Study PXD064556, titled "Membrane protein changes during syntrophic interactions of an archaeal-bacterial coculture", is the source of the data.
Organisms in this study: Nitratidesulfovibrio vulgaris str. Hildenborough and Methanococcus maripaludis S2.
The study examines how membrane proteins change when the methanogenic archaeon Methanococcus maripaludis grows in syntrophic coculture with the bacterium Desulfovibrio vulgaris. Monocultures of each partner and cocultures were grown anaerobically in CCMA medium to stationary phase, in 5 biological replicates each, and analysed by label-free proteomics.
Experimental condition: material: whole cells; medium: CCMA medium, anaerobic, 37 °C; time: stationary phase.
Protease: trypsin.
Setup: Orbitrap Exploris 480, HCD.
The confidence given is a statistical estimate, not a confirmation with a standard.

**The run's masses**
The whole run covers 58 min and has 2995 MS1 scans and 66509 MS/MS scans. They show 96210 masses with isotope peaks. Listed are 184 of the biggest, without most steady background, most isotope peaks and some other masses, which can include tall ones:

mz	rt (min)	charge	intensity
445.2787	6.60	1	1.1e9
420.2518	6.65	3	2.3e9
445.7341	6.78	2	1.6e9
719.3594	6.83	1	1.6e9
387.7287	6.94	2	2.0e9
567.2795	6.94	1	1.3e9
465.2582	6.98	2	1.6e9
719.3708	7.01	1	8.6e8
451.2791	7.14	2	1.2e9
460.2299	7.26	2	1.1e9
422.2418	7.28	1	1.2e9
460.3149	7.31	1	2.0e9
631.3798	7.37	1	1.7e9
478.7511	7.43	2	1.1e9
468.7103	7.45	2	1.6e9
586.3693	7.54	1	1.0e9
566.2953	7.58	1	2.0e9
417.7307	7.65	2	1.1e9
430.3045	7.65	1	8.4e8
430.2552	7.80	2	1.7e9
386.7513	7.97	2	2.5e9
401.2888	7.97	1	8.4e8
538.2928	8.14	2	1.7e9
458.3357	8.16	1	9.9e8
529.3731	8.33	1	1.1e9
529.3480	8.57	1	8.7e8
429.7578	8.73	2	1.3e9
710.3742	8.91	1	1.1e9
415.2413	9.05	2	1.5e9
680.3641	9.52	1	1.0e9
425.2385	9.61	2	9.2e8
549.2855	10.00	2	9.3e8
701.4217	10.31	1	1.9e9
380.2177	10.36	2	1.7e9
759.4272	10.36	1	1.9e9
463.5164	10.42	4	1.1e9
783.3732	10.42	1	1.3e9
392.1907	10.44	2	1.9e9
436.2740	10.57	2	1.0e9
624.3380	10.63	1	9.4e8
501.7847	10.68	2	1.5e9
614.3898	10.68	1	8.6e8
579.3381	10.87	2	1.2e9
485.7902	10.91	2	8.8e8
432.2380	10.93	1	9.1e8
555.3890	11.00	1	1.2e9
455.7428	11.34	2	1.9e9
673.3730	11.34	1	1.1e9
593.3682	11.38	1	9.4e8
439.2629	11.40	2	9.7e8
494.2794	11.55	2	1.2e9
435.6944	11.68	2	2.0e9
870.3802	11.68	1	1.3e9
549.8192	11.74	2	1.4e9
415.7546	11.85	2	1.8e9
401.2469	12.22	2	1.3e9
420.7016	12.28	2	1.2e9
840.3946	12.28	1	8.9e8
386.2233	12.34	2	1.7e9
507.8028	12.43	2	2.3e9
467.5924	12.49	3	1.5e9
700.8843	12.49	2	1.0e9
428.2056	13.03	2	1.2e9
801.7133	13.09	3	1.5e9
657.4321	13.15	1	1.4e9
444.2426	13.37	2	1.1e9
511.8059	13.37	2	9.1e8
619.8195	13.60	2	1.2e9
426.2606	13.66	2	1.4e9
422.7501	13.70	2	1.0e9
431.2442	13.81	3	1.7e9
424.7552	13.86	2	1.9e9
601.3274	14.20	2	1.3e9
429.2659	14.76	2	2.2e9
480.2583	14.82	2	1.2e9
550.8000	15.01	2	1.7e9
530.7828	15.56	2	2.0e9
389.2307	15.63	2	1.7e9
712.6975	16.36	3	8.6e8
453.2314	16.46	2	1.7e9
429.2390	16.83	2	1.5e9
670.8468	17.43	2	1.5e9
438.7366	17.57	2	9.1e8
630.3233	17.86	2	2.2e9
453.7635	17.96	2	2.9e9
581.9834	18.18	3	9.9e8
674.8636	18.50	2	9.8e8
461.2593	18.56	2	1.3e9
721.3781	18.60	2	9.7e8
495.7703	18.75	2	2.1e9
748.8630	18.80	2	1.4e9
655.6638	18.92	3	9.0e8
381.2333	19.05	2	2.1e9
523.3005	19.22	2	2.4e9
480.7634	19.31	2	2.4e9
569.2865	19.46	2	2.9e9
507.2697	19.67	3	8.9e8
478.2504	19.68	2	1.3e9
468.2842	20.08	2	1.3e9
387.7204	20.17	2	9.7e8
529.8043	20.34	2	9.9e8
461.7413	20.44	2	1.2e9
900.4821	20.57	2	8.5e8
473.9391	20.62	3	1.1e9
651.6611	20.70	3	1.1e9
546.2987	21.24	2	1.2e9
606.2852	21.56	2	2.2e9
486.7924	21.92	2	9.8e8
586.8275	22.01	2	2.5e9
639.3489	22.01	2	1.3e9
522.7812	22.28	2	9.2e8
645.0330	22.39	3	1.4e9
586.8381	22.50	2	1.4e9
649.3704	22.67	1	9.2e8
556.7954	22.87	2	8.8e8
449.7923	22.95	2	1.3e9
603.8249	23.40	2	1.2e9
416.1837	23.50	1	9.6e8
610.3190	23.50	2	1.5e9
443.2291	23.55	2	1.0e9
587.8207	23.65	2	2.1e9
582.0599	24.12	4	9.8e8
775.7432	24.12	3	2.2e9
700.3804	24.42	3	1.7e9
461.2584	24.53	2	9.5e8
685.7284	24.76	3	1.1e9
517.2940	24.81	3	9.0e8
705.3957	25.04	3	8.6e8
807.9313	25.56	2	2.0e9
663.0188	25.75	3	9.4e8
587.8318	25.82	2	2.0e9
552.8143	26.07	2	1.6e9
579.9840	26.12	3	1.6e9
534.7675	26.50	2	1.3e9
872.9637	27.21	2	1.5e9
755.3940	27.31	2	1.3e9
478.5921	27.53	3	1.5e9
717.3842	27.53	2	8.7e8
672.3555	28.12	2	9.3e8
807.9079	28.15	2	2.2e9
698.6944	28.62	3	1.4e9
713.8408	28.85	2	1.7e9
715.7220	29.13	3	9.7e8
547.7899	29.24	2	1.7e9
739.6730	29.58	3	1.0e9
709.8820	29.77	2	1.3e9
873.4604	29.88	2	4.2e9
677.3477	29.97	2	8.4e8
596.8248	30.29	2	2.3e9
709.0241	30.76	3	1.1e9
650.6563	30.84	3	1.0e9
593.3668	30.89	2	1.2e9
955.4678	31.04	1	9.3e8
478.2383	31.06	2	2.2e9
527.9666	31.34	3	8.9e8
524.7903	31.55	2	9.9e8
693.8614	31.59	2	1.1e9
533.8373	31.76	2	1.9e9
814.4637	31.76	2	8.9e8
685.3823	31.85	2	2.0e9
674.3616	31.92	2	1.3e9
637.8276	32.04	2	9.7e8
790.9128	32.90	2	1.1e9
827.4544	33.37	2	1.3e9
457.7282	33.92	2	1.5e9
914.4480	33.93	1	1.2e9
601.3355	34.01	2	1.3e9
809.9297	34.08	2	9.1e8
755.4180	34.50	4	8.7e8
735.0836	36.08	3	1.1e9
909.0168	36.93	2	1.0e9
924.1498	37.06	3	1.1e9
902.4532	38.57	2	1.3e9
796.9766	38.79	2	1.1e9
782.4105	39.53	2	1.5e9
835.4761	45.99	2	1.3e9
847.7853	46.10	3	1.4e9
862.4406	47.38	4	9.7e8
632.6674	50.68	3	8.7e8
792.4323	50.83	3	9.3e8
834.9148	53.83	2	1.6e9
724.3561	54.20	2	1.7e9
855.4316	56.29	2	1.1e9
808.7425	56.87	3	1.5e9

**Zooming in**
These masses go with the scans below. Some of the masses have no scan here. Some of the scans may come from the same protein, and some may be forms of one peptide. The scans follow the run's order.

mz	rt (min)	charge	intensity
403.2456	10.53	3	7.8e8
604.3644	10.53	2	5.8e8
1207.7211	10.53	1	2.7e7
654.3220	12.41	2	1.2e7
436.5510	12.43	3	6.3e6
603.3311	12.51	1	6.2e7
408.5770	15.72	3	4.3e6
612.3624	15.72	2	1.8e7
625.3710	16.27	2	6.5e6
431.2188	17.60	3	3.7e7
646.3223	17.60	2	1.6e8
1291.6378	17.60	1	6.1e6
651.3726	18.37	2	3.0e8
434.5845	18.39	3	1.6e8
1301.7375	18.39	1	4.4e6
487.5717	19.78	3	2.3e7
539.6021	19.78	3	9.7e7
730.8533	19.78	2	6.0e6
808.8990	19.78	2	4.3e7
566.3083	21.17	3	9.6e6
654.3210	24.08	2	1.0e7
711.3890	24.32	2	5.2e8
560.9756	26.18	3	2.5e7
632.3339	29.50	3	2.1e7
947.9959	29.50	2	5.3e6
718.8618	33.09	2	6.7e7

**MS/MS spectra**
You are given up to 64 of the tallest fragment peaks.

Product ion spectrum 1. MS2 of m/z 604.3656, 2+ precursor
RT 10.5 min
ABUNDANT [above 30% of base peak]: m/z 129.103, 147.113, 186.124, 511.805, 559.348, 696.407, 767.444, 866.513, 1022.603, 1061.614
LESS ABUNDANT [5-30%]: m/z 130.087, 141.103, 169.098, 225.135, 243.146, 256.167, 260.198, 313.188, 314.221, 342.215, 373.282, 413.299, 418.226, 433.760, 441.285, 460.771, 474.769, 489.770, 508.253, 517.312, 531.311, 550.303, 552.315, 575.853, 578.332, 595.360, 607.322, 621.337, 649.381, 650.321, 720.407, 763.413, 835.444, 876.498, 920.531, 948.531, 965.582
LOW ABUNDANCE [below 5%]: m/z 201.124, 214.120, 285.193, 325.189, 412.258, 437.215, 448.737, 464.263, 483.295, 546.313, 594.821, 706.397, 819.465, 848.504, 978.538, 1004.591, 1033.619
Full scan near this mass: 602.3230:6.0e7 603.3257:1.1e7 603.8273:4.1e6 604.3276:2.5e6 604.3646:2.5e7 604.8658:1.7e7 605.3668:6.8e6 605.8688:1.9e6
Assignment: GKGVVAHGELLK
Reliability: high
Next best: nothing close
Protein: Universal stress protein family (DVU_2100, Q72A97, Nitratidesulfovibrio vulgaris)
Annotated peaks: 129.10 y(1)-H2O, 866.51 y(8), 1022.60 y(10), 767.44 y(7), 696.41 y(6), 186.12 b(2), 511.81 y(10)²⁺, 147.11 y(1), 559.35 y(5), 1061.61 b(11), 948.53 b(10), 314.22 a(4), 342.22 b(4), 474.77 b(10)²⁺, 260.20 y(2), 965.58 y(9), 130.09 y(1)-NH3, 441.29 b(5), 835.44 b(9), 575.85 y(11)²⁺, 649.38 b(7), 243.15 b(3), 169.10 b(2)-NH3, 373.28 y(3), 225.14 b(3)-H2O, 418.23 b(9)²⁺, 433.76 y(8)²⁺, 531.31 b(11)²⁺, 595.36 prec-H2O²⁺, 256.17 int(GVV), 920.53 a(10), 848.50 y(8)-H2O, 1004.59 y(10)-H2O, 285.19 int(KGV), 1033.62 a(11), 706.40 b(8), 483.30 y(9)²⁺, 437.22 int(HGEL)

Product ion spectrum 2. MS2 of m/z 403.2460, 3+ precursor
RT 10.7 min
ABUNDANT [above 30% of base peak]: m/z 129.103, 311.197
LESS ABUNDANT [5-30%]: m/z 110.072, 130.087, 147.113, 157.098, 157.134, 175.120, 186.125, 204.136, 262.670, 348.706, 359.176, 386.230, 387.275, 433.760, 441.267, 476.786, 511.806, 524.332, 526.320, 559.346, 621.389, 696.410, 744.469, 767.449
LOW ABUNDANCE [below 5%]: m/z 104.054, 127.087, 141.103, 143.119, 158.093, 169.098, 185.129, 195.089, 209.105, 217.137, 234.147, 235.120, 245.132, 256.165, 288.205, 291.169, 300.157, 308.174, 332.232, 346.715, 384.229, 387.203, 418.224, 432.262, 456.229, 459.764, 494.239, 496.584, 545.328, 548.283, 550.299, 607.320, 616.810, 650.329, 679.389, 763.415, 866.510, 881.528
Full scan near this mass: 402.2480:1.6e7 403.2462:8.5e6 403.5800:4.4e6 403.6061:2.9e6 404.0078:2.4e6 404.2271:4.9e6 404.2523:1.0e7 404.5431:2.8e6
Same neutral mass as scan 1, in a different charge state and at about the same time. The peaks in common include that scan's b(9)²⁺, y(1), y(5), y(6), y(7), y(8), y(8)²⁺ and y(10)²⁺.
Assignment: GKGVVAHGELLK
Reliability: high
Next best: nothing close
Protein: Universal stress protein family (DVU_2100, Q72A97, Nitratidesulfovibrio vulgaris)
Annotated peaks: 129.10 y(1)-H2O, 110.07 immonium H, 147.11 y(1), 511.81 y(10)²⁺, 130.09 y(1)-NH3, 186.13 b(2), 559.35 y(5), 433.76 y(8)²⁺, 767.45 y(7), 696.41 y(6), 348.71 y(6)²⁺, 308.17 int(VAH), 384.23 y(7)²⁺, 418.22 b(9)²⁺, 256.17 int(GVV), 300.16 int(GEL), 169.10 b(2)-NH3, 866.51 y(8), 679.39 y(6)-NH3

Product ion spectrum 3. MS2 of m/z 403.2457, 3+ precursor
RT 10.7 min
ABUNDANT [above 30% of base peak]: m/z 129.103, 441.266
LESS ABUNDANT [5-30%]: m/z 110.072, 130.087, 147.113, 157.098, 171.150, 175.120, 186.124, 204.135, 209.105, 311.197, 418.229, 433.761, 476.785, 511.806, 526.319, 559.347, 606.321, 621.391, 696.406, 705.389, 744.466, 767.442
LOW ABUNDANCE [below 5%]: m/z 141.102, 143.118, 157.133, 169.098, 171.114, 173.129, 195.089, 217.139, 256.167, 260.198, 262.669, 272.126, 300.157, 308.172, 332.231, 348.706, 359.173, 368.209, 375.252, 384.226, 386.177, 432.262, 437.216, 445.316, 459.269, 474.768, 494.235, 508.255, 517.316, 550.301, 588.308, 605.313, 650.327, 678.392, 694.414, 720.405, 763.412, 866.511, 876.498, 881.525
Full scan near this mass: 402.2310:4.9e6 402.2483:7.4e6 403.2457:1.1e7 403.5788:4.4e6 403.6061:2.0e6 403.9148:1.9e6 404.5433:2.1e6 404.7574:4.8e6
Same precursor as scan 2 and at about the same time. The peaks in common include that scan's y(5), y(6), y(6)²⁺, y(7), y(7)²⁺, y(8), y(8)²⁺ and y(10)²⁺.
Assignment: GKGVVAHGELLK
Reliability: high
Next best: nothing close
Protein: Universal stress protein family (DVU_2100, Q72A97, Nitratidesulfovibrio vulgaris)
Annotated peaks: 129.10 y(1)-H2O, 110.07 immonium H, 147.11 y(1), 511.81 y(10)²⁺, 186.12 b(2), 130.09 y(1)-NH3, 559.35 y(5), 767.44 y(7), 696.41 y(6), 418.23 b(9)²⁺, 433.76 y(8)²⁺, 348.71 y(6)²⁺, 308.17 int(VAH), 384.23 y(7)²⁺, 256.17 int(GVV), 300.16 int(GEL), 866.51 y(8), 437.22 int(HGEL), 169.10 b(2)-NH3, 678.39 y(6)-H2O, 474.77 b(10)²⁺, 260.20 y(2)

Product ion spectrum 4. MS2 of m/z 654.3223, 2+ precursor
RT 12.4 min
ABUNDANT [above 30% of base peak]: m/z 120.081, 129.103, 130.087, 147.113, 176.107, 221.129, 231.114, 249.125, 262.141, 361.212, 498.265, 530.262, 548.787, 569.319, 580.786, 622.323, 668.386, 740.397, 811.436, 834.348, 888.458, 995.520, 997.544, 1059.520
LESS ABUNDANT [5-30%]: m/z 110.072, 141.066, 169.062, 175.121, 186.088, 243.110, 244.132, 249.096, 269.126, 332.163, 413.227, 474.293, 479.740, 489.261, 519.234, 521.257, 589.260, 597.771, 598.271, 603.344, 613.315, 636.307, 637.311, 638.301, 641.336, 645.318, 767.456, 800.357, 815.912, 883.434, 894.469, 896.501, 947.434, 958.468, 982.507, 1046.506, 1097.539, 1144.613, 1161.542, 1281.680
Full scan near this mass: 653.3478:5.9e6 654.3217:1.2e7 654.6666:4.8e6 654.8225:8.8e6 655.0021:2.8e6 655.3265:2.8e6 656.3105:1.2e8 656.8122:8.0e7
Assignment: FTTM[Oxidation]AHEIVDK
Reliability: high
Next best: nothing close
Protein: Universal stress protein family (DVU_2100, Q72A97, Nitratidesulfovibrio vulgaris)
Annotated peaks: 120.08 immonium F, 262.14 y(2), 221.13 a(2), 530.26 y(9)²⁺, 622.32 prec-CH4SO²⁺, 147.11 y(1), 811.44 y(7), 740.40 y(6), 580.79 y(10)²⁺, 1059.52 y(9), 129.10 y(1)-H2O, 361.21 y(3), 995.52 y(9)-CH4SO, 498.27 y(9)-CH4SO²⁺, 249.13 b(2), 130.09 y(1)-NH3, 834.35 b(7), 548.79 y(10)-CH4SO²⁺, 231.11 b(2)-H2O, 332.16 b(3)-H2O, 947.43 b(8), 521.26 y(9)-H2O²⁺, 474.29 y(4), 110.07 immonium H, 603.34 y(5), 894.47 y(8)-CH4SO, 958.47 y(8), 645.32 prec-H2O²⁺, 1161.54 b(10), 1097.54 b(10)-CH4SO, 1046.51 b(9), 479.74 y(8)²⁺, 883.43 b(8)-CH4SO, 244.13 y(2)-H2O, 982.51 b(9)-CH4SO
Apparently also in the isolation window: ANGAQTHHFTEVVGVHTR (3+, m/z 654.33): 175.12 y(1), 186.09 b(2), 243.11 b(3), 413.23 y(3), 569.32 y(5), 668.39 y(6), 767.46 y(7), 896.50 y(8), 997.54 y(9), 1144.61 y(10), 1281.68 y(11)

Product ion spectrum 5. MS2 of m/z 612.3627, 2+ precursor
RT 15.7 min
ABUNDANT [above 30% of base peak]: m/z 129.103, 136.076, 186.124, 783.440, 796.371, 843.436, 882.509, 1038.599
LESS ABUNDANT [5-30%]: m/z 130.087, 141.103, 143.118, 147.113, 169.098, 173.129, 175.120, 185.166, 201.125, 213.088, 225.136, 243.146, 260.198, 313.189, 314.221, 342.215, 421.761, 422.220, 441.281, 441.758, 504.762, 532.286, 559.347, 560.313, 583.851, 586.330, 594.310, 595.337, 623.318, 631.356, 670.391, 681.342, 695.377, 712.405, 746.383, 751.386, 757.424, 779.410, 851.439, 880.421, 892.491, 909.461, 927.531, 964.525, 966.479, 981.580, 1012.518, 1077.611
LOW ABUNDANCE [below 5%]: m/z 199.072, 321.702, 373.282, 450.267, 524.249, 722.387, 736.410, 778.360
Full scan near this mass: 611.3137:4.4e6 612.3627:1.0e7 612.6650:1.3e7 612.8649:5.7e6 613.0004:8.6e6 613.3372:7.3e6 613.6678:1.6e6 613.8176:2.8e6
Compared with scan 1, the neutral mass is about 15.99 Da heavier. Recurring here: scan 1's b(2), b(3), b(4), b(5), y(1), y(2), y(3) and y(5). Moved by the same mass: that scan's b(9) to 851.44, b(10) to 964.53, b(11) to 1077.61, y(6) to 712.41, y(7) to 783.44.
Assignment: GKGVVAH[Oxidation]GELLK
Reliability: fairly high
Next best: nothing close
Protein: Universal stress protein family (DVU_2100, Q72A97, Nitratidesulfovibrio vulgaris)
Annotated peaks: 129.10 y(1)-H2O, 1038.60 y(10), 882.51 y(8), 783.44 y(7), 186.12 b(2), 147.11 y(1), 314.22 a(4), 342.22 b(4), 981.58 y(9), 964.53 b(10), 583.85 y(11)²⁺, 712.41 y(6), 130.09 y(1)-NH3, 851.44 b(9), 1077.61 b(11), 260.20 y(2), 441.76 y(8)²⁺, 169.10 b(2)-NH3, 243.15 b(3), 441.28 b(5), 559.35 y(5), 225.14 b(3)-H2O, 695.38 y(6)-NH3, 373.28 y(3)

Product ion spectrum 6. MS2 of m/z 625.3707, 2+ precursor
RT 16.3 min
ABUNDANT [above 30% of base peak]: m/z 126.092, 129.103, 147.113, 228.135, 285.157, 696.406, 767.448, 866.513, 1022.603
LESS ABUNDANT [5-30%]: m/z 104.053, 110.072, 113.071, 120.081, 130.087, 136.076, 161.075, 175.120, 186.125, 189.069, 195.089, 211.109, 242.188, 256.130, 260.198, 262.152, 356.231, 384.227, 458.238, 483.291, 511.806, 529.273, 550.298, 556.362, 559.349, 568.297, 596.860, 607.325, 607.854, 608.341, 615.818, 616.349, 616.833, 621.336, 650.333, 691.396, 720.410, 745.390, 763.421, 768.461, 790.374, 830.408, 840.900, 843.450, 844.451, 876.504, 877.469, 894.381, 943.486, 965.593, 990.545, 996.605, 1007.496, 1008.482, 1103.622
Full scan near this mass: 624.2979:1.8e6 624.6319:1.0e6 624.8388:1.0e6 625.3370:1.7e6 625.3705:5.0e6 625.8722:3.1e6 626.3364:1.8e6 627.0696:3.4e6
Against scan 1, this peptide measures about 42.01 Da heavier. Shared peaks include that scan's y(2), y(5), y(6), y(7), y(8), y(9), y(10) and y(10)²⁺. Shifted by that mass: that scan's b(2) to 228.14, b(3) to 285.16, b(4) to 384.23, b(5) to 483.29, b(7) to 691.40.
Assignment: GK[Acetyl]GVVAHGELLK
Reliability: high
Next best: nothing close
Protein: Universal stress protein family (DVU_2100, Q72A97, Nitratidesulfovibrio vulgaris)
Annotated peaks: 1022.60 y(10), 126.09 immonium K(ac)-NH3, 129.10 y(1)-H2O, 866.51 y(8), 228.14 b(2), 767.45 y(7), 285.16 b(3), 147.11 y(1), 696.41 y(6), 559.35 y(5), 384.23 b(4), 990.55 b(10), 356.23 a(4), 1103.62 b(11), 110.07 immonium H, 511.81 y(10)²⁺, 130.09 y(1)-NH3, 965.59 y(9), 195.09 int(HG), 260.20 y(2), 596.86 y(11)²⁺, 211.11 b(2)-NH3, 483.29 b(5), 691.40 b(7), 242.19 y(2)-H2O

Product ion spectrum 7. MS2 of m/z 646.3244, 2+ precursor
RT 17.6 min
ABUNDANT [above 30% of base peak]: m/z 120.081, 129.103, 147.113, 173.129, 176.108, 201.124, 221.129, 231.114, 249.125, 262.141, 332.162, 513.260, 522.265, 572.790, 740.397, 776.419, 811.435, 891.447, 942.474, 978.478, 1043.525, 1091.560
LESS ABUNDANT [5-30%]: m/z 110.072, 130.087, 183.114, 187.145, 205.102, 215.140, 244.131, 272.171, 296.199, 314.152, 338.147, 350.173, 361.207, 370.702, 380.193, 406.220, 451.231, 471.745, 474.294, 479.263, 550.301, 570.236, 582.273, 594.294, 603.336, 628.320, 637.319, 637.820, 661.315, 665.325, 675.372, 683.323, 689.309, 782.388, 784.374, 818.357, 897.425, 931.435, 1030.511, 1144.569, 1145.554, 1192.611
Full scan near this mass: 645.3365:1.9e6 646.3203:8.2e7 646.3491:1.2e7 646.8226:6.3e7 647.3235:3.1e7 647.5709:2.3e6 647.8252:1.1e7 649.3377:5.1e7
Compared with scan 4, the neutral mass is about 16.00 Da lighter. Shared peaks include that scan's b(2), y(1), y(2), y(3), y(4), y(5), y(6) and y(7). Shifted by that mass, divided by the ion's charge: that scan's b(7) to 818.36, b(8) to 931.44, b(9) to 1030.51, y(8) to 942.47, y(8)²⁺ to 471.75.
Assignment: FTTMAHEIVDK
Reliability: high
Next best: nothing close
Protein: Universal stress protein family (DVU_2100, Q72A97, Nitratidesulfovibrio vulgaris)
Annotated peaks: 221.13 a(2), 1043.53 y(9), 811.44 y(7), 120.08 immonium F, 740.40 y(6), 262.14 y(2), 332.16 b(3)-H2O, 572.79 y(10)²⁺, 522.27 y(9)²⁺, 942.47 y(8), 147.11 y(1), 231.11 b(2)-H2O, 249.13 b(2), 129.10 y(1)-H2O, 513.26 y(9)-H2O²⁺, 361.21 y(3), 931.44 b(8), 818.36 b(7), 603.34 y(5), 474.29 y(4), 130.09 y(1)-NH3, 471.75 y(8)²⁺, 637.82 prec-H2O²⁺ M+1, 350.17 b(3), 637.32 prec-H2O²⁺, 1144.57 y(10), 338.15 int(AHE), 406.22 y(7)²⁺, 1030.51 b(9), 689.31 b(6), 451.23 int(AHEI), 479.26 int(HEIV), 370.70 y(6)²⁺, 110.07 immonium H, 244.13 y(2)-H2O, 380.19 int(HEI), 661.32 a(6)
Apparently also in the isolation window: VTLSDTGQETLK (2+, m/z 646.35): 201.12 b(2), 675.37 y(6), 776.42 y(7), 891.45 y(8), 978.48 y(9), 1091.56 y(10), 1192.61 y(11)

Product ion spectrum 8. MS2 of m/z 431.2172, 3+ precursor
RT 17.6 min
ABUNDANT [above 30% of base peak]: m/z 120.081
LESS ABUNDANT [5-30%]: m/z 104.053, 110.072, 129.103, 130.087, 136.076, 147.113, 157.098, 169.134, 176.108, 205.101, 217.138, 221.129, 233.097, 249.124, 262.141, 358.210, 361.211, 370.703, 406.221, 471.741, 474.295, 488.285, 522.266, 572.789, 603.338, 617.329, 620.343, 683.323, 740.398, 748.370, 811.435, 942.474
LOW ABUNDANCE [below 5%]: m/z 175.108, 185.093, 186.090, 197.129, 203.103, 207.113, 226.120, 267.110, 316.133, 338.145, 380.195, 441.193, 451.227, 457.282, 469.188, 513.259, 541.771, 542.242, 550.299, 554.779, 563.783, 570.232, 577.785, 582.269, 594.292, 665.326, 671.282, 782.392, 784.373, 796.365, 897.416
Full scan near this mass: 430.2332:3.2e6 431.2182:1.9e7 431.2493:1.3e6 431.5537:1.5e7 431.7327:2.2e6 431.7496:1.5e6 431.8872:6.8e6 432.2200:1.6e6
The same neutral mass as scan 7, in a different charge state and at about the same time. Shared peaks include that scan's y(6), y(6)²⁺, y(7), y(7)²⁺, y(8), y(8)²⁺, y(9)²⁺ and y(10)²⁺.
Assignment: FTTMAHEIVDK
Reliability: high
Next best: nothing close
Protein: Universal stress protein family (DVU_2100, Q72A97, Nitratidesulfovibrio vulgaris)
Annotated peaks: 120.08 immonium F, 522.27 y(9)²⁺, 811.44 y(7), 221.13 a(2), 262.14 y(2), 471.74 y(8)²⁺, 740.40 y(6), 147.11 y(1), 572.79 y(10)²⁺, 129.10 y(1)-H2O, 205.10 int(TM-CO), 130.09 y(1)-NH3, 406.22 y(7)²⁺, 370.70 y(6)²⁺, 942.47 y(8), 603.34 y(5), 110.07 immonium H, 104.05 immonium M, 249.12 b(2), 233.10 int(TM), 361.21 y(3), 474.30 y(4), 175.11 int(TT-CO), 203.10 int(TT), 338.15 int(AHE), 267.11 int(HE), 380.20 int(HEI), 185.09 int(TT-H2O), 563.78 y(10)-H2O²⁺, 469.19 int(MAHE), 513.26 y(9)-H2O²⁺, 441.19 int(TMAH)

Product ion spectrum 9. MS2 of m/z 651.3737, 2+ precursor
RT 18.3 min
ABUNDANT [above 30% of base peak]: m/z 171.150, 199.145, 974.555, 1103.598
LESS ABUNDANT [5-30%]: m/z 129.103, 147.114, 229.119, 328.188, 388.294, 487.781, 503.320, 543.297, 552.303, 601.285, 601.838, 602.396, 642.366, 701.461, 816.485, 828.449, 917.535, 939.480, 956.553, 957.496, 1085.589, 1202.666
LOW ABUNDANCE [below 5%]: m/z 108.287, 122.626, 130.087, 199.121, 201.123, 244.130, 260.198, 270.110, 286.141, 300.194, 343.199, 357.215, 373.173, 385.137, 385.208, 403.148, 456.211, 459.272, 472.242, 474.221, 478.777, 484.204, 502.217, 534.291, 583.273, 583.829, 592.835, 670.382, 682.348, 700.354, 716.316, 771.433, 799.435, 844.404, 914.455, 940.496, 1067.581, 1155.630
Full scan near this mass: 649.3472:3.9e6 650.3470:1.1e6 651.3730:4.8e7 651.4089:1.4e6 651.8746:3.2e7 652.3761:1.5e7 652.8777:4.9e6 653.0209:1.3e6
Assignment: VVEGTDVVDKIK
Reliability: high
Next best: nothing close
Protein: Peptidyl-prolyl cis-trans isomerase (ppiB-2, Q72AW7, Nitratidesulfovibrio vulgaris)
Annotated peaks: 171.15 a(2), 1103.60 y(10), 199.15 b(2), 974.56 y(9), 543.30 y(10)-H2O²⁺, 552.30 y(10)²⁺, 601.84 y(11)²⁺, 1085.59 y(10)-H2O, 816.49 y(7), 602.40 y(5), 917.54 y(8), 701.46 y(6), 388.29 y(3), 503.32 y(4), 147.11 y(1), 1202.67 y(11), 487.78 y(9)²⁺, 328.19 b(3), 601.29 b(6), 642.37 prec-H2O²⁺, 229.12 int(VE), 129.10 y(1)-H2O, 956.55 y(9)-H2O, 201.12 int(VE-CO), 260.20 y(2), 592.84 y(11)-H2O²⁺, 1155.63 b(11), 583.27 b(6)-H2O, 130.09 y(1)-NH3, 403.15 int(EGTD), 700.35 b(7), 286.14 int(VEG), 385.21 b(4), 244.13 int(DK), 459.27 y(8)²⁺, 478.78 y(9)-H2O²⁺, 343.20 int(VDK), 914.46 b(9), 357.22 a(4), 373.17 int(GTDV), 300.19 a(3), 682.35 b(7)-H2O

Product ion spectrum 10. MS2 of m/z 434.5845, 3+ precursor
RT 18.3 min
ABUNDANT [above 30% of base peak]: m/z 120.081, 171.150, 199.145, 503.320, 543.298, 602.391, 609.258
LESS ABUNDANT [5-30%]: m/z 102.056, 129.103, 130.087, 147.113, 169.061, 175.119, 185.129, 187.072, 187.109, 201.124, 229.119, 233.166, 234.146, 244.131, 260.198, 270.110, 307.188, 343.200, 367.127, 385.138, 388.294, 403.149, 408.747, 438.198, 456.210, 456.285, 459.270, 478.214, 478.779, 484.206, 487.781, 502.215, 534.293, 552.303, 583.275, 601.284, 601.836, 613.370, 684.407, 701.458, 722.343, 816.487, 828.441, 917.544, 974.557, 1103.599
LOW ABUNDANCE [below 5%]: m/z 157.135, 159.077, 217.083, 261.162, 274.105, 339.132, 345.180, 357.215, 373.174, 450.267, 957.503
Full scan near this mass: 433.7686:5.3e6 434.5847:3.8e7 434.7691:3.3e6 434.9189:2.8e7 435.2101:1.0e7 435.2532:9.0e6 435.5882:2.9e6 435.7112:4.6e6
The same neutral mass as scan 9, in a different charge state and at about the same time. Shared peaks include that scan's y(6), y(7), y(8)²⁺, y(9), y(9)²⁺, y(10), y(10)²⁺ and y(11)²⁺.
Assignment: VVEGTDVVDKIK
Reliability: high
Next best: nothing close
Protein: Peptidyl-prolyl cis-trans isomerase (ppiB-2, Q72AW7, Nitratidesulfovibrio vulgaris)
Annotated peaks: 171.15 a(2), 602.39 y(5), 543.30 y(10)-H2O²⁺, 503.32 y(4), 199.15 b(2), 974.56 y(9), 701.46 y(6), 816.49 y(7), 552.30 y(10)²⁺, 129.10 y(1)-H2O, 201.12 int(VE-CO), 147.11 y(1), 388.29 y(3), 487.78 y(9)²⁺, 229.12 int(VE), 130.09 y(1)-NH3, 260.20 y(2), 456.29 int(VDKI), 601.84 y(11)²⁺, 403.15 int(EGTD), 244.13 int(DK), 601.28 b(6), 459.27 y(8)²⁺, 187.07 int(EG), 343.20 int(VDK), 478.78 y(9)-H2O²⁺, 169.06 int(EG-H2O), 583.28 b(6)-H2O, 408.75 y(7)²⁺, 102.06 immonium E, 1103.60 y(10), 373.17 int(GTDV), 217.08 int(TD), 159.08 int(GT), 450.27 y(8)-H2O²⁺, 357.22 int(DKI), 274.11 int(GTD)

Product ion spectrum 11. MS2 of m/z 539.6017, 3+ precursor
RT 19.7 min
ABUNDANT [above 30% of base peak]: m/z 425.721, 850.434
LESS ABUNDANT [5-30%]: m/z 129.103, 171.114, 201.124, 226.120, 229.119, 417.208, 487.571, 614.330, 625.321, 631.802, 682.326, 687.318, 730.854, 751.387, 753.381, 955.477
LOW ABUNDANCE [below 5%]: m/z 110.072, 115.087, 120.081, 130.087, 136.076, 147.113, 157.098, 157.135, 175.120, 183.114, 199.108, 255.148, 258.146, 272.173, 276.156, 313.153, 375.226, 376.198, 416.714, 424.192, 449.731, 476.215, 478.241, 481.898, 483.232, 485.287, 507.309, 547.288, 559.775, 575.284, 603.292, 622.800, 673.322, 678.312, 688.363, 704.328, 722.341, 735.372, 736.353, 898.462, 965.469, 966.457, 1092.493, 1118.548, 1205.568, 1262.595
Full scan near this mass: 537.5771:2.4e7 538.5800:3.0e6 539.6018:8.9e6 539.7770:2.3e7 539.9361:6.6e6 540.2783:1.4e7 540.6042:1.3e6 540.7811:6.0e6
Assignment: GVPTGSYGFHENVPR
Reliability: high
Next best: nothing close
Protein: Peptidyl-prolyl cis-trans isomerase (ppiB-2, Q72AW7, Nitratidesulfovibrio vulgaris)
Annotated peaks: 682.33 y(12)²⁺, 487.57 y(13)³⁺, 631.80 y(11)²⁺, 129.10 a(2), 751.39 y(6), 730.85 y(13)²⁺, 614.33 y(5), 955.48 y(8), 272.17 y(2), 559.78 y(9)²⁺, 376.20 y(6)²⁺, 485.29 y(4), 478.24 y(8)²⁺, 603.29 y(10)²⁺, 110.07 immonium H, 157.10 b(2), 136.08 immonium Y, 898.46 y(7), 1118.55 y(9), 722.34 y(13)-NH3²⁺, 175.12 y(1), 449.73 y(7)²⁺, 622.80 y(11)-H2O²⁺, 1205.57 y(10), 255.15 y(2)-NH3, 1262.60 y(11), 120.08 immonium F

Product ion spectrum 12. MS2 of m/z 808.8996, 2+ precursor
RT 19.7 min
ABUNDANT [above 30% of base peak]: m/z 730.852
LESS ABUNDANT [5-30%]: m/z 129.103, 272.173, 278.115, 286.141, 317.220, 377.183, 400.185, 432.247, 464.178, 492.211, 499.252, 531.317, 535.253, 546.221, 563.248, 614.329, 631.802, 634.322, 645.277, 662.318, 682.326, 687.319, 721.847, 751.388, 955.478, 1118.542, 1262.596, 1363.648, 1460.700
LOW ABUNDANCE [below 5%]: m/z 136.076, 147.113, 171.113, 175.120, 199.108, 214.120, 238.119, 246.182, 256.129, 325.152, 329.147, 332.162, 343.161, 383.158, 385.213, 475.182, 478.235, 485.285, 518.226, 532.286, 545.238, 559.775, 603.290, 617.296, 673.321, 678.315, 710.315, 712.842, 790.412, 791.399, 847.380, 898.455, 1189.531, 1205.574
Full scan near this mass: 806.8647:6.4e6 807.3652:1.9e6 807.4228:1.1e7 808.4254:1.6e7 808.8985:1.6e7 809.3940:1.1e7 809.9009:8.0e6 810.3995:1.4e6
The same neutral mass as scan 11, at another charge and at about the same time. The peaks in common include that scan's y(9), y(9)²⁺, y(10), y(10)²⁺, y(11), y(11)²⁺, y(12)²⁺ and y(13)²⁺.
Assignment: GVPTGSYGFHENVPR
Reliability: high
Next best: nothing close
Protein: Peptidyl-prolyl cis-trans isomerase (ppiB-2, Q72AW7, Nitratidesulfovibrio vulgaris)
Annotated peaks: 730.85 y(13)²⁺, 563.25 int(PTGSYG), 955.48 y(8), 662.32 b(7), 631.80 y(11)²⁺, 721.85 b(14)²⁺, 1262.60 y(11), 751.39 y(6), 682.33 y(12)²⁺, 129.10 a(2), 272.17 y(2), 1118.54 y(9), 1363.65 y(12), 634.32 a(7), 1460.70 y(13), 614.33 y(5), 499.25 b(6), 1205.57 y(10), 898.46 y(7), 136.08 immonium Y, 199.11 int(PT), 485.29 y(4), 171.11 int(PT-CO), 343.16 int(ENV), 673.32 b(13)²⁺, 712.84 b(14)-H2O²⁺, 559.78 y(9)²⁺, 603.29 y(10)²⁺, 175.12 y(1), 238.12 int(PTG-H2O), 214.12 int(NV), 256.13 int(PTG), 325.15 int(ENV-H2O)

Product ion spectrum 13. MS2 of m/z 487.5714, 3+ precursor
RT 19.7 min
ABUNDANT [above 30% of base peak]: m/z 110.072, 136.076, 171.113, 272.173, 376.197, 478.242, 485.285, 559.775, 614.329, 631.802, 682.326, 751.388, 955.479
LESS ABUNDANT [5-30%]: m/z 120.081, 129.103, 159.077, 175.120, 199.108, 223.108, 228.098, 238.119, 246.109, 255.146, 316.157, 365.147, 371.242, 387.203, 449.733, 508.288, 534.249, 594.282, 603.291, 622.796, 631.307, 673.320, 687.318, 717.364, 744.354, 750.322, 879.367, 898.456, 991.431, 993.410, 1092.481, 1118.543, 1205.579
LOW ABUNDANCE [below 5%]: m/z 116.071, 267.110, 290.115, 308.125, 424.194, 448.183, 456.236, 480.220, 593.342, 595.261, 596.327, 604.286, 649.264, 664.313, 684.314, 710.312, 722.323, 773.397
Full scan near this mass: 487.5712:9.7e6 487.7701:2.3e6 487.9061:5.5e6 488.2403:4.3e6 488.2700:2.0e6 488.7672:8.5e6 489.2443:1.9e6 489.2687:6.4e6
Compared with scan 11, the neutral mass is about 156.09 Da lighter. The two peak together, so the shorter may have broken off the longer in the ion source. Recurring here: scan 11's y(8), y(8)²⁺, y(9), y(9)²⁺, y(10), y(10)²⁺, y(11)²⁺ and y(12)²⁺.
Assignment: PTGSYGFHENVPR
Reliability: high
Next best: nothing close
Protein: Peptidyl-prolyl cis-trans isomerase (ppiB-2, Q72AW7, Nitratidesulfovibrio vulgaris)
Annotated peaks: 682.33 y(12)²⁺, 614.33 y(5), 751.39 y(6), 631.80 y(11)²⁺, 955.48 y(8), 171.11 a(2), 376.20 y(6)²⁺, 110.07 immonium H, 485.29 y(4), 559.78 y(9)²⁺, 272.17 y(2), 136.08 immonium Y, 478.24 y(8)²⁺, 603.29 y(10)²⁺, 898.46 y(7), 673.32 y(12)-H2O²⁺, 199.11 b(2), 255.15 y(2)-NH3, 120.08 immonium F, 175.12 y(1), 622.80 y(11)-H2O²⁺, 449.73 y(7)²⁺, 1118.54 y(9), 246.11 int(TGS), 371.24 y(3), 159.08 int(TG), 365.15 int(GSYG), 594.28 y(10)-H2O²⁺, 228.10 int(TGS-H2O), 238.12 b(3)-H2O, 1205.58 y(10), 424.19 b(8)²⁺, 290.12 int(GSY-H2O), 308.13 int(GSY), 480.22 int(HENV), 267.11 int(HE), 710.31 b(7)

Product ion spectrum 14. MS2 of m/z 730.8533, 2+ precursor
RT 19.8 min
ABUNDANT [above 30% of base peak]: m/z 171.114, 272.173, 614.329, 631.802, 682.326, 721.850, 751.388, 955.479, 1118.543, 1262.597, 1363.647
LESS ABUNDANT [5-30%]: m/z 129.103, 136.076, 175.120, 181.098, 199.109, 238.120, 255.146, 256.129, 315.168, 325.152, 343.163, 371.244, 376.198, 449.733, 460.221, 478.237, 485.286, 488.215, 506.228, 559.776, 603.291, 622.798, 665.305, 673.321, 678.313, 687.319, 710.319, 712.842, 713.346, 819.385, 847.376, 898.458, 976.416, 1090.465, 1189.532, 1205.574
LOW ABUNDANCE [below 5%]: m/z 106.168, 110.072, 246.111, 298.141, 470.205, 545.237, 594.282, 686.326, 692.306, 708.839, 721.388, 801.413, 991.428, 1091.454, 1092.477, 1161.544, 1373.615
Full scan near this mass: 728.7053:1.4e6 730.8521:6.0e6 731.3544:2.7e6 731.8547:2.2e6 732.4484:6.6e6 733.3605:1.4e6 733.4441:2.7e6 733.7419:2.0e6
Same neutral mass as scan 13, at another charge and at about the same time. The peaks in common include scan 13's y(7)²⁺, y(8), y(9), y(9)²⁺, y(10), y(10)²⁺, y(11)²⁺ and y(12)²⁺.
Assignment: PTGSYGFHENVPR
Reliability: high
Next best: nothing close
Protein: Peptidyl-prolyl cis-trans isomerase (ppiB-2, Q72AW7, Nitratidesulfovibrio vulgaris)
Annotated peaks: 955.48 y(8), 682.33 y(12)²⁺, 751.39 y(6), 1262.60 y(11), 631.80 y(11)²⁺, 272.17 y(2), 1118.54 y(9), 614.33 y(5), 721.85 prec-H2O²⁺, 1363.65 y(12), 171.11 a(2), 898.46 y(7), 485.29 y(4), 343.16 b(4), 1189.53 b(11), 199.11 b(2), 1205.57 y(10), 559.78 y(9)²⁺, 673.32 y(12)-H2O²⁺, 238.12 b(3)-H2O, 603.29 y(10)²⁺, 847.38 b(8), 175.12 y(1), 325.15 b(4)-H2O, 136.08 immonium Y, 256.13 b(3), 255.15 y(2)-NH3, 1090.47 b(10), 371.24 y(3), 976.42 b(9), 622.80 y(11)-H2O²⁺, 506.23 b(5), 488.22 b(5)-H2O, 376.20 y(6)²⁺, 710.32 b(7), 449.73 y(7)²⁺, 315.17 a(4), 181.10 b(2)-H2O, 819.39 a(8), 110.07 immonium H, 594.28 y(10)-H2O²⁺, 692.31 b(7)-H2O, 545.24 b(6)-H2O, 1161.54 a(11), 246.11 int(TGS)

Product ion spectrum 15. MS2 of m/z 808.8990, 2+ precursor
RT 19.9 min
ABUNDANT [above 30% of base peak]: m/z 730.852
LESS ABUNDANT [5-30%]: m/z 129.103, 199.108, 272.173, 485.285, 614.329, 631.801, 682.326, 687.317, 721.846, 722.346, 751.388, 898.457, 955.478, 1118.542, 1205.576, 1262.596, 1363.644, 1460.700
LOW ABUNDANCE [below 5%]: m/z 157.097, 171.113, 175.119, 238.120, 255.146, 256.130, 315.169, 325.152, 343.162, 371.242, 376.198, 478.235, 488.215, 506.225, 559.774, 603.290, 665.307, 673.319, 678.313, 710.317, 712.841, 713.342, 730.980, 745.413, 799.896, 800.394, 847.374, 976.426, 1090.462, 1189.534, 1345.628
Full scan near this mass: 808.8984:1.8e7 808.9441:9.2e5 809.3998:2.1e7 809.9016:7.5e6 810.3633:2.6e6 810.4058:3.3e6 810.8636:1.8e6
Same neutral mass as scan 11, in a different charge state and at about the same time. The peaks in common include scan 11's y(9), y(9)²⁺, y(10), y(10)²⁺, y(11), y(11)²⁺, y(12)²⁺ and y(13)²⁺.
Assignment: GVPTGSYGFHENVPR
Reliability: high
Next best: nothing close
Protein: Peptidyl-prolyl cis-trans isomerase (ppiB-2, Q72AW7, Nitratidesulfovibrio vulgaris)
Annotated peaks: 730.85 y(13)²⁺, 955.48 y(8), 751.39 y(6), 722.35 b(14)²⁺ M+1, 272.17 y(2), 1262.60 y(11), 682.33 y(12)²⁺, 631.80 y(11)²⁺, 129.10 a(2), 1118.54 y(9), 721.85 b(14)²⁺, 614.33 y(5), 1363.64 y(12), 1460.70 y(13), 199.11 int(PT), 485.29 y(4), 898.46 y(7), 1205.58 y(10), 171.11 int(PT-CO), 343.16 int(ENV), 603.29 y(10)²⁺, 713.34 b(14)-H2O²⁺ M+1, 559.77 y(9)²⁺, 673.32 b(13)²⁺, 238.12 int(PTG-H2O), 712.84 b(14)-H2O²⁺, 325.15 int(ENV-H2O), 256.13 int(PTG), 371.24 y(3), 157.10 b(2), 506.23 int(PTGSY), 175.12 y(1), 255.15 y(2)-NH3, 1345.63 b(13), 799.90 prec-H2O²⁺

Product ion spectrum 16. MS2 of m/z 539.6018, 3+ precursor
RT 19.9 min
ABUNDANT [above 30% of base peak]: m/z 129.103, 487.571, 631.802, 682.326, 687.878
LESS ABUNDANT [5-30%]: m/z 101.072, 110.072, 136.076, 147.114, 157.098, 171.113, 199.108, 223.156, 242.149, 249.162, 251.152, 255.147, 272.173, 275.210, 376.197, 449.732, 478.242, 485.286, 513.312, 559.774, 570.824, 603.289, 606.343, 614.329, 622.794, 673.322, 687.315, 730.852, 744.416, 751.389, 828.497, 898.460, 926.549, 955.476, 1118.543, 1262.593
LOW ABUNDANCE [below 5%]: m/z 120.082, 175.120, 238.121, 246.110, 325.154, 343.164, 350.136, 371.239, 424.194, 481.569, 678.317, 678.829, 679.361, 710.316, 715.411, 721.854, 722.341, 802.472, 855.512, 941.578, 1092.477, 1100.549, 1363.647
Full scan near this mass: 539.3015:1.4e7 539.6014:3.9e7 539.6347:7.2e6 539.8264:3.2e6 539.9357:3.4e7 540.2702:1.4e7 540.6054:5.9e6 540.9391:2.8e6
The same neutral mass as scan 15, in a different charge state and at about the same time. The peaks in common include that scan's y(9), y(9)²⁺, y(10)²⁺, y(11), y(11)²⁺, y(12), y(12)²⁺ and y(13)²⁺.
Assignment: GVPTGSYGFHENVPR
Reliability: high
Next best: nothing close
Protein: Peptidyl-prolyl cis-trans isomerase (ppiB-2, Q72AW7, Nitratidesulfovibrio vulgaris)
Annotated peaks: 682.33 y(12)²⁺, 631.80 y(11)²⁺, 487.57 y(13)³⁺, 129.10 a(2), 751.39 y(6), 730.85 y(13)²⁺, 614.33 y(5), 955.48 y(8), 559.77 y(9)²⁺, 171.11 int(PT-CO), 136.08 immonium Y, 272.17 y(2), 603.29 y(10)²⁺, 199.11 int(PT), 110.07 immonium H, 485.29 y(4), 376.20 y(6)²⁺, 673.32 b(13)²⁺, 478.24 y(8)²⁺, 157.10 b(2), 898.46 y(7), 622.79 y(11)-H2O²⁺, 1118.54 y(9), 1262.59 y(11), 449.73 y(7)²⁺, 255.15 y(2)-NH3, 722.34 y(13)-NH3²⁺, 175.12 y(1), 120.08 immonium F, 246.11 int(TGS), 721.85 y(13)-H2O²⁺, 1363.65 y(12), 343.16 int(ENV), 371.24 y(3), 325.15 int(ENV-H2O)

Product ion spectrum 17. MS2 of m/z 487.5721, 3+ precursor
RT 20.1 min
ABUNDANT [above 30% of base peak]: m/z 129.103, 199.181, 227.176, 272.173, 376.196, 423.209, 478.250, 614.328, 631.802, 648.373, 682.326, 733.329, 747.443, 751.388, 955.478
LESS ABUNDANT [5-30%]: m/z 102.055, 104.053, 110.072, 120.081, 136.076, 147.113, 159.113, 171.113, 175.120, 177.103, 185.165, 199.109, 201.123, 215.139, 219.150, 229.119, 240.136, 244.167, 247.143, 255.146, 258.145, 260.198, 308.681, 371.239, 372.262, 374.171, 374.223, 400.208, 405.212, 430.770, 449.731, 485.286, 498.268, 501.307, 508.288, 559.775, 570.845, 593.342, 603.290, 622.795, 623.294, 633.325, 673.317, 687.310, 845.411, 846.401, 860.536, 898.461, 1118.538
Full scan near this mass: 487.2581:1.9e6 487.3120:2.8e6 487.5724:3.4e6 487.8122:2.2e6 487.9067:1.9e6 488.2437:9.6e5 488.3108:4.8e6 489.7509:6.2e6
Same precursor as scan 13 and at about the same time. Shared peaks include that scan's y(7), y(7)²⁺, y(8), y(9), y(9)²⁺, y(10)²⁺, y(11)²⁺ and y(12)²⁺.
Assignment: PTGSYGFHENVPR
Reliability: high
Next best: nothing close
Protein: Peptidyl-prolyl cis-trans isomerase (ppiB-2, Q72AW7, Nitratidesulfovibrio vulgaris)
Annotated peaks: 682.33 y(12)²⁺, 614.33 y(5), 631.80 y(11)²⁺, 272.17 y(2), 751.39 y(6), 955.48 y(8), 376.20 y(6)²⁺, 110.07 immonium H, 171.11 a(2), 120.08 immonium F, 136.08 immonium Y, 175.12 y(1), 485.29 y(4), 559.78 y(9)²⁺, 603.29 y(10)²⁺, 898.46 y(7), 199.11 b(2), 673.32 y(12)-H2O²⁺, 255.15 y(2)-NH3, 102.06 immonium E, 623.29 y(11)-NH3²⁺, 449.73 y(7)²⁺, 371.24 y(3), 622.80 y(11)-H2O²⁺, 1118.54 y(9)

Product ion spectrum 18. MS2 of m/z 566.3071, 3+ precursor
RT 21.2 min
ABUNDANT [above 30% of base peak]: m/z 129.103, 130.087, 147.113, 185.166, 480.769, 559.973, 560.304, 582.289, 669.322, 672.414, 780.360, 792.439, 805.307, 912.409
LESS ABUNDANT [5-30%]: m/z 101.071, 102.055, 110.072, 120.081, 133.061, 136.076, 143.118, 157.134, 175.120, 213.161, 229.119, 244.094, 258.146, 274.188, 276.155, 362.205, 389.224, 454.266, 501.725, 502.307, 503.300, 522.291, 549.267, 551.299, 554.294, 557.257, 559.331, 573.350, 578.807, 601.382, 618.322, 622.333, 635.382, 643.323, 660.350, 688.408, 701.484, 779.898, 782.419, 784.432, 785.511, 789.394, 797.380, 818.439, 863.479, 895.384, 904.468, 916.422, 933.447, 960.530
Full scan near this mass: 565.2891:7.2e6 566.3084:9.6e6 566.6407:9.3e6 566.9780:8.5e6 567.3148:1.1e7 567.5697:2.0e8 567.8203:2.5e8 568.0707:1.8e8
Assignment: M[Oxidation]KILVAIDQSGYSQK
Reliability: high
Next best: nothing close
Protein: Universal stress protein family (DVU_2100, Q72A97, Nitratidesulfovibrio vulgaris)
Annotated peaks: 129.10 y(1)-H2O, 672.41 b(6), 560.30 prec-H2O³⁺, 669.32 y(6), 912.41 y(8), 147.11 y(1), 582.29 y(5), 780.36 y(7)-NH3, 130.09 y(1)-NH3, 362.21 y(3), 136.08 immonium Y, 258.15 y(2)-NH3, 601.38 b(5), 797.38 y(7), 101.07 immonium Q, 502.31 b(4), 895.38 y(8)-NH3, 389.22 b(3)

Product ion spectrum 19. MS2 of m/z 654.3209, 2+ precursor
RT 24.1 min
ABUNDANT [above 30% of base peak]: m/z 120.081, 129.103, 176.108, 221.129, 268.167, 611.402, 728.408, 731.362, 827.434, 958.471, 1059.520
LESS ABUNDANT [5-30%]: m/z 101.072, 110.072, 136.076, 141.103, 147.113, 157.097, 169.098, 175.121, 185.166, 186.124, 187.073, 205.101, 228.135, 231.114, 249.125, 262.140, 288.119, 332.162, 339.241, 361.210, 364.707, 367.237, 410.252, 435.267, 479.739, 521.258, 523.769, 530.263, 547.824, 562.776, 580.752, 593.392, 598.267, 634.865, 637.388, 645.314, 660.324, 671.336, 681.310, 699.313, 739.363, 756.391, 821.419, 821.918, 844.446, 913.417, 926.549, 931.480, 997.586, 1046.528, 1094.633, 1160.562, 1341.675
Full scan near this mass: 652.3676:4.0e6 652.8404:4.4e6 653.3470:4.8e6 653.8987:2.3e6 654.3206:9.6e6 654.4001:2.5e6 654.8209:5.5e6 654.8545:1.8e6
The same precursor as scan 4, but 12 min later. A modification may sit on another residue here, which would move the fragments between the two sites. Recurring here: that scan's b(2), y(1), y(2), y(3), y(8), y(8)²⁺, y(9) and y(9)²⁺.
Assignment: FTTMAH[Oxidation]EIVDK
Reliability: fairly high
Next best: nothing close
Protein: Universal stress protein family (DVU_2100, Q72A97, Nitratidesulfovibrio vulgaris)
Annotated peaks: 827.43 y(7), 1059.52 y(9), 120.08 immonium F, 221.13 a(2), 958.47 y(8), 129.10 y(1)-H2O, 231.11 b(2)-H2O, 332.16 b(3)-H2O, 479.74 y(8)²⁺, 249.13 b(2), 530.26 y(9)²⁺, 521.26 y(9)-H2O²⁺, 262.14 y(2), 756.39 y(6), 1160.56 y(10), 147.11 y(1), 361.21 y(3), 110.07 immonium H, 645.31 prec-H2O²⁺, 739.36 y(6)-NH3

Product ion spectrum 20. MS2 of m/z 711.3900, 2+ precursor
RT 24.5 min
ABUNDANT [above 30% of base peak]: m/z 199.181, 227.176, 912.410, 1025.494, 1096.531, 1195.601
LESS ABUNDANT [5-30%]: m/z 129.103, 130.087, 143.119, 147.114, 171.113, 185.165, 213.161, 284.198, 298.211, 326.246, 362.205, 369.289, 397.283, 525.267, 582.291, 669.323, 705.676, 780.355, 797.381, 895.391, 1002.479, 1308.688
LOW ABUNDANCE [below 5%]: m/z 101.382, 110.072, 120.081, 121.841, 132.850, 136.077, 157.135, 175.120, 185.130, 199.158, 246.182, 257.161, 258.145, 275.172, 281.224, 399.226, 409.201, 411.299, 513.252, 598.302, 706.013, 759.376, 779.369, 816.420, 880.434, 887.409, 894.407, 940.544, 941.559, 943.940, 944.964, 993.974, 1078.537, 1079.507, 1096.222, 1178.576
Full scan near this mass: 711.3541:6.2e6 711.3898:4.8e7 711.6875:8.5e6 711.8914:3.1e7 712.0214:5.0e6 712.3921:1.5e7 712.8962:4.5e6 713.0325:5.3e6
Against scan 18, this peptide measures about 275.13 Da lighter. Recurring here: scan 18's y(1), y(3), y(5), y(6), y(7) and y(8). Moved by the same mass: scan 18's b(4) to 227.18 (b(2) here), b(5) to 326.25 (b(3) here), b(6) to 397.28 (b(4) here).
Assignment: ILVAIDQSGYSQK
Reliability: high
Next best: nothing close
Protein: Universal stress protein family (DVU_2100, Q72A97, Nitratidesulfovibrio vulgaris)
Annotated peaks: 227.18 b(2), 1096.53 y(10), 912.41 y(8), 199.18 a(2), 1195.60 y(11), 1025.49 y(9), 326.25 b(3), 397.28 b(4), 669.32 y(6), 362.21 y(3), 797.38 y(7), 129.10 y(1)-H2O, 284.20 int(LVA), 582.29 y(5), 780.36 y(7)-NH3, 147.11 y(1), 171.11 int(VA), 185.17 int(LV-CO), 369.29 a(4), 213.16 int(LV), 130.09 y(1)-NH3, 143.12 int(VA-CO), 525.27 y(4), 1308.69 y(12), 895.39 y(8)-NH3, 598.30 y(11)²⁺, 275.17 y(2), 399.23 int(VAID), 157.14 int(AI-CO), 513.25 y(9)²⁺, 779.37 y(7)-H2O, 136.08 immonium Y, 258.15 y(2)-NH3, 1079.51 y(10)-NH3, 1178.58 y(11)-NH3, 894.41 y(8)-H2O, 257.16 y(2)-H2O, 185.13 int(AI)

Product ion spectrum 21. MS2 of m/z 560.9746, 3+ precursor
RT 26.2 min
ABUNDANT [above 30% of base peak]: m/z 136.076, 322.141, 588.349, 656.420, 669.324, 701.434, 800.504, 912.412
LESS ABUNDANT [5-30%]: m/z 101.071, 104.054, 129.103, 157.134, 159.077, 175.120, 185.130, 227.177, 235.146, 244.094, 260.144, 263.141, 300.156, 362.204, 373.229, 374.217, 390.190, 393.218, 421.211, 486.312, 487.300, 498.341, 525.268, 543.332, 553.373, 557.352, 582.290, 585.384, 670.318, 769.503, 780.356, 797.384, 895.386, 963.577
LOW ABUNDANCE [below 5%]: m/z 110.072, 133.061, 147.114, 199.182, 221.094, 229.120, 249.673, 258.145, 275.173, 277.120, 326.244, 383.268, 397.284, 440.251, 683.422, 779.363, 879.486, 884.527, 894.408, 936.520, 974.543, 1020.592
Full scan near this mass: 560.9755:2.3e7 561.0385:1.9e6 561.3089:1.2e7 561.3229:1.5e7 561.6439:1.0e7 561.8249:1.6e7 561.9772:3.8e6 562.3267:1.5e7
Against scan 18, this peptide measures about 16.00 Da lighter. The peaks in common include that scan's y(1), y(3), y(5), y(6), y(7) and y(8). Shifted by that mass: scan 18's b(3) to 373.23, b(4) to 486.31, b(5) to 585.38, b(6) to 656.42.
Assignment: MKILVAIDQSGYSQK
Reliability: high
Next best: nothing close
Protein: Universal stress protein family (DVU_2100, Q72A97, Nitratidesulfovibrio vulgaris)
Annotated peaks: 136.08 immonium Y, 669.32 y(6), 656.42 b(6), 912.41 y(8), 582.29 y(5), 129.10 y(1)-H2O, 362.20 y(3), 780.36 y(7)-NH3, 157.13 int(AI-CO), 235.15 b(4)-NH3²⁺, 797.38 y(7), 895.39 y(8)-NH3, 769.50 b(7), 585.38 b(5), 101.07 immonium Q, 486.31 b(4), 390.19 y(7)-H2O²⁺, 244.09 int(DQ), 260.14 b(2), 525.27 y(4), 104.05 immonium M, 263.14 y(4)²⁺, 300.16 int(AID), 373.23 b(3), 227.18 int(IL), 185.13 int(AI), 229.12 int(ID), 147.11 y(1), 894.41 y(8)-H2O, 884.53 b(8), 397.28 int(ILVA), 326.24 int(ILV), 275.17 y(2), 258.15 y(2)-NH3, 779.36 y(7)-H2O, 199.18 int(IL-CO), 221.09 int(GY)
Apparently also in the isolation window: TGYVLTLQAR (2+, m/z 561.32): 159.08 b(2), 175.12 y(1), 322.14 b(3), 374.22 y(3), 421.21 b(4), 487.30 y(4), 588.35 y(5), 701.43 y(6), 800.50 y(7), 1020.59 y(9)

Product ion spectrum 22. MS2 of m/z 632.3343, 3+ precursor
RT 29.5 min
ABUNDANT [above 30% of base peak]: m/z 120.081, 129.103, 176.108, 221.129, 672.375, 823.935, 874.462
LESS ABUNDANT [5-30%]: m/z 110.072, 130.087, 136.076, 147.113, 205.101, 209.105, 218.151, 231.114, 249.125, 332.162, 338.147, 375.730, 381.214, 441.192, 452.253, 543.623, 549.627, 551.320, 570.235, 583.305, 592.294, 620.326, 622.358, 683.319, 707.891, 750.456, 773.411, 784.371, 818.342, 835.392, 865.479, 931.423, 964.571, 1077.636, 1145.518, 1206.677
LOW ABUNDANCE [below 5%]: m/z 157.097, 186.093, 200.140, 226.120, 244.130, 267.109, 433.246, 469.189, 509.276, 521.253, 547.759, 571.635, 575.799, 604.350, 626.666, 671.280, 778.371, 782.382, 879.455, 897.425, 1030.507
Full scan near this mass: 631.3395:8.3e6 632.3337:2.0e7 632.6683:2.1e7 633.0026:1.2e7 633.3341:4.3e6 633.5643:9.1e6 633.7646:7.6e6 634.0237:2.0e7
Compared with scan 7, the neutral mass is about 603.35 Da heavier. The peaks in common include scan 7's b(2), b(9) and y(1). Moved by the same mass, divided by the ion's charge: that scan's y(2) to 865.48 (y(8) here), y(4) to 1077.64 (y(10) here), y(5) to 1206.68 (y(11) here), y(6)²⁺ to 672.38 (y(12)²⁺ here), y(7)²⁺ to 707.89 (y(13)²⁺ here).
Assignment: FTTMAHEIVDKAVAYAK
Reliability: high
Next best: nothing close
Protein: Universal stress protein family (DVU_2100, Q72A97, Nitratidesulfovibrio vulgaris)
Annotated peaks: 120.08 immonium F, 823.94 y(15)²⁺, 221.13 a(2), 874.46 y(16)²⁺, 129.10 y(1)-H2O, 672.38 y(12)²⁺, 707.89 y(13)²⁺, 773.41 y(14)²⁺, 249.13 b(2), 865.48 y(8), 622.36 y(6), 147.11 y(1), 452.25 y(4), 332.16 b(3)-H2O, 1077.64 y(10), 218.15 y(2), 231.11 b(2)-H2O, 1206.68 y(11), 381.21 y(3), 551.32 y(5), 130.09 y(1)-NH3, 110.07 immonium H, 750.46 y(7), 136.08 immonium Y, 549.63 y(15)³⁺, 583.31 y(16)³⁺, 441.19 int(TMAH), 375.73 y(7)²⁺, 338.15 int(AHE), 209.11 int(AH), 1030.51 b(9), 267.11 int(HE), 200.14 y(2)-H2O, 469.19 int(MAHE), 244.13 int(DK), 433.25 y(8)²⁺

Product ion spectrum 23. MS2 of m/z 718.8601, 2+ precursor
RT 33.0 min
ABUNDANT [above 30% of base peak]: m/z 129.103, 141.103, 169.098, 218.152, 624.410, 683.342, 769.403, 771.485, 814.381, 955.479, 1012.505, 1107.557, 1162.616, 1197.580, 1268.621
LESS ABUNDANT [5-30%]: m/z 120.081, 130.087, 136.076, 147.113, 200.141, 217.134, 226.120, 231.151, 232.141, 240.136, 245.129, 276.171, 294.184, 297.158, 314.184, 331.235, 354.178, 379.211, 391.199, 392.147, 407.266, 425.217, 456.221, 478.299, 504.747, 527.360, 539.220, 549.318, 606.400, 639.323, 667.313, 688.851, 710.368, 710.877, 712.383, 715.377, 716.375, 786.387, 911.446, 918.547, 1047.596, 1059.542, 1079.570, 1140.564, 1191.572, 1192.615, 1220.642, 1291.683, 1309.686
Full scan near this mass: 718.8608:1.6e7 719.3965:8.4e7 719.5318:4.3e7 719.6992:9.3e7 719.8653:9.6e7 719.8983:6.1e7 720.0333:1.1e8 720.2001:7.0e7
Assignment: APAGQGWGYAVFGR
Reliability: high
Next best: nothing close
Protein: Peptidyl-prolyl cis-trans isomerase (ppiB-2, Q72AW7, Nitratidesulfovibrio vulgaris)
Annotated peaks: 1012.51 y(9), 769.40 y(7), 1197.58 y(11), 683.34 y(13)²⁺, 1268.62 y(12), 169.10 b(2), 141.10 a(2), 955.48 y(8), 379.21 y(3), 1140.56 y(10), 136.08 immonium Y, 354.18 int(PAGQ), 240.14 b(3), 549.32 y(5), 712.38 y(6), 232.14 y(2), 425.22 b(5), 226.12 int(PAG), 120.08 immonium F, 297.16 b(4)
Apparently also in the isolation window: KFDEFFPPVIAK (2+, m/z 719.40): 147.11 y(1), 218.15 y(2), 276.17 b(2), 331.24 y(3), 391.20 b(3), 527.36 y(5), 624.41 y(6), 667.31 b(5), 771.49 y(7), 814.38 b(6), 918.55 y(8), 1047.60 y(9), 1107.56 b(9), 1162.62 y(10), 1220.64 b(10), 1291.68 b(11), 1309.69 y(11)

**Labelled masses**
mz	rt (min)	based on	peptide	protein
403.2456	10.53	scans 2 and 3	GKGVVAHGELLK	Universal stress protein family (Q72A97)
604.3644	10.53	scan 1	GKGVVAHGELLK	Universal stress protein family (Q72A97)
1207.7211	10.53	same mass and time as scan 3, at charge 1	GKGVVAHGELLK	Universal stress protein family (Q72A97)
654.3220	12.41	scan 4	FTTM[Oxidation]AHEIVDK	Universal stress protein family (Q72A97)
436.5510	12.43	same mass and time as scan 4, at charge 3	FTTM[Oxidation]AHEIVDK	Universal stress protein family (Q72A97)
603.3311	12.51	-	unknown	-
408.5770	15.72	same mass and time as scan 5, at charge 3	GKGVVAH[Oxidation]GELLK	Universal stress protein family (Q72A97)
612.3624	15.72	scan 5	GKGVVAH[Oxidation]GELLK	Universal stress protein family (Q72A97)
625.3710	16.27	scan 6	GK[Acetyl]GVVAHGELLK	Universal stress protein family (Q72A97)
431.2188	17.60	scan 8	FTTMAHEIVDK	Universal stress protein family (Q72A97)
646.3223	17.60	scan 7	FTTMAHEIVDK	Universal stress protein family (Q72A97)
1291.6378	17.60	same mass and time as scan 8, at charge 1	FTTMAHEIVDK	Universal stress protein family (Q72A97)
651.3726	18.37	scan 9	VVEGTDVVDKIK	ppiB-2
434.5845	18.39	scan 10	VVEGTDVVDKIK	ppiB-2
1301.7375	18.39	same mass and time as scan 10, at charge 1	VVEGTDVVDKIK	ppiB-2
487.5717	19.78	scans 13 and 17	PTGSYGFHENVPR	ppiB-2
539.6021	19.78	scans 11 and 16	GVPTGSYGFHENVPR	ppiB-2
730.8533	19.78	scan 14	PTGSYGFHENVPR	ppiB-2
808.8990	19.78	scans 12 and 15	GVPTGSYGFHENVPR	ppiB-2
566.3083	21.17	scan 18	M[Oxidation]KILVAIDQSGYSQK	Universal stress protein family (Q72A97)
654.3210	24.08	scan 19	FTTMAH[Oxidation]EIVDK	Universal stress protein family (Q72A97)
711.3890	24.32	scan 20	ILVAIDQSGYSQK	Universal stress protein family (Q72A97)
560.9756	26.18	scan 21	MKILVAIDQSGYSQK	Universal stress protein family (Q72A97)
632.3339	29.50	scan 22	FTTMAHEIVDKAVAYAK	Universal stress protein family (Q72A97)
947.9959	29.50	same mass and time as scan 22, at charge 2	FTTMAHEIVDKAVAYAK	Universal stress protein family (Q72A97)
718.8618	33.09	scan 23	APAGQGWGYAVFGR	ppiB-2

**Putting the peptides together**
- Scans 1, 2, 3, 4, 5, 6, 7, 8, 18, 19, 20, 21 and 22: 5 peptides of Universal stress protein family (DVU_2100, Q72A97, Nitratidesulfovibrio vulgaris). These scans cover residues 1-15 and 56-84 of its 138 residues.
- Scans 9, 10, 11, 12, 13, 14, 15, 16, 17 and 23: 4 peptides of Peptidyl-prolyl cis-trans isomerase (ppiB-2, Q72AW7, Nitratidesulfovibrio vulgaris). These scans cover residues 112-152 of its 164 residues.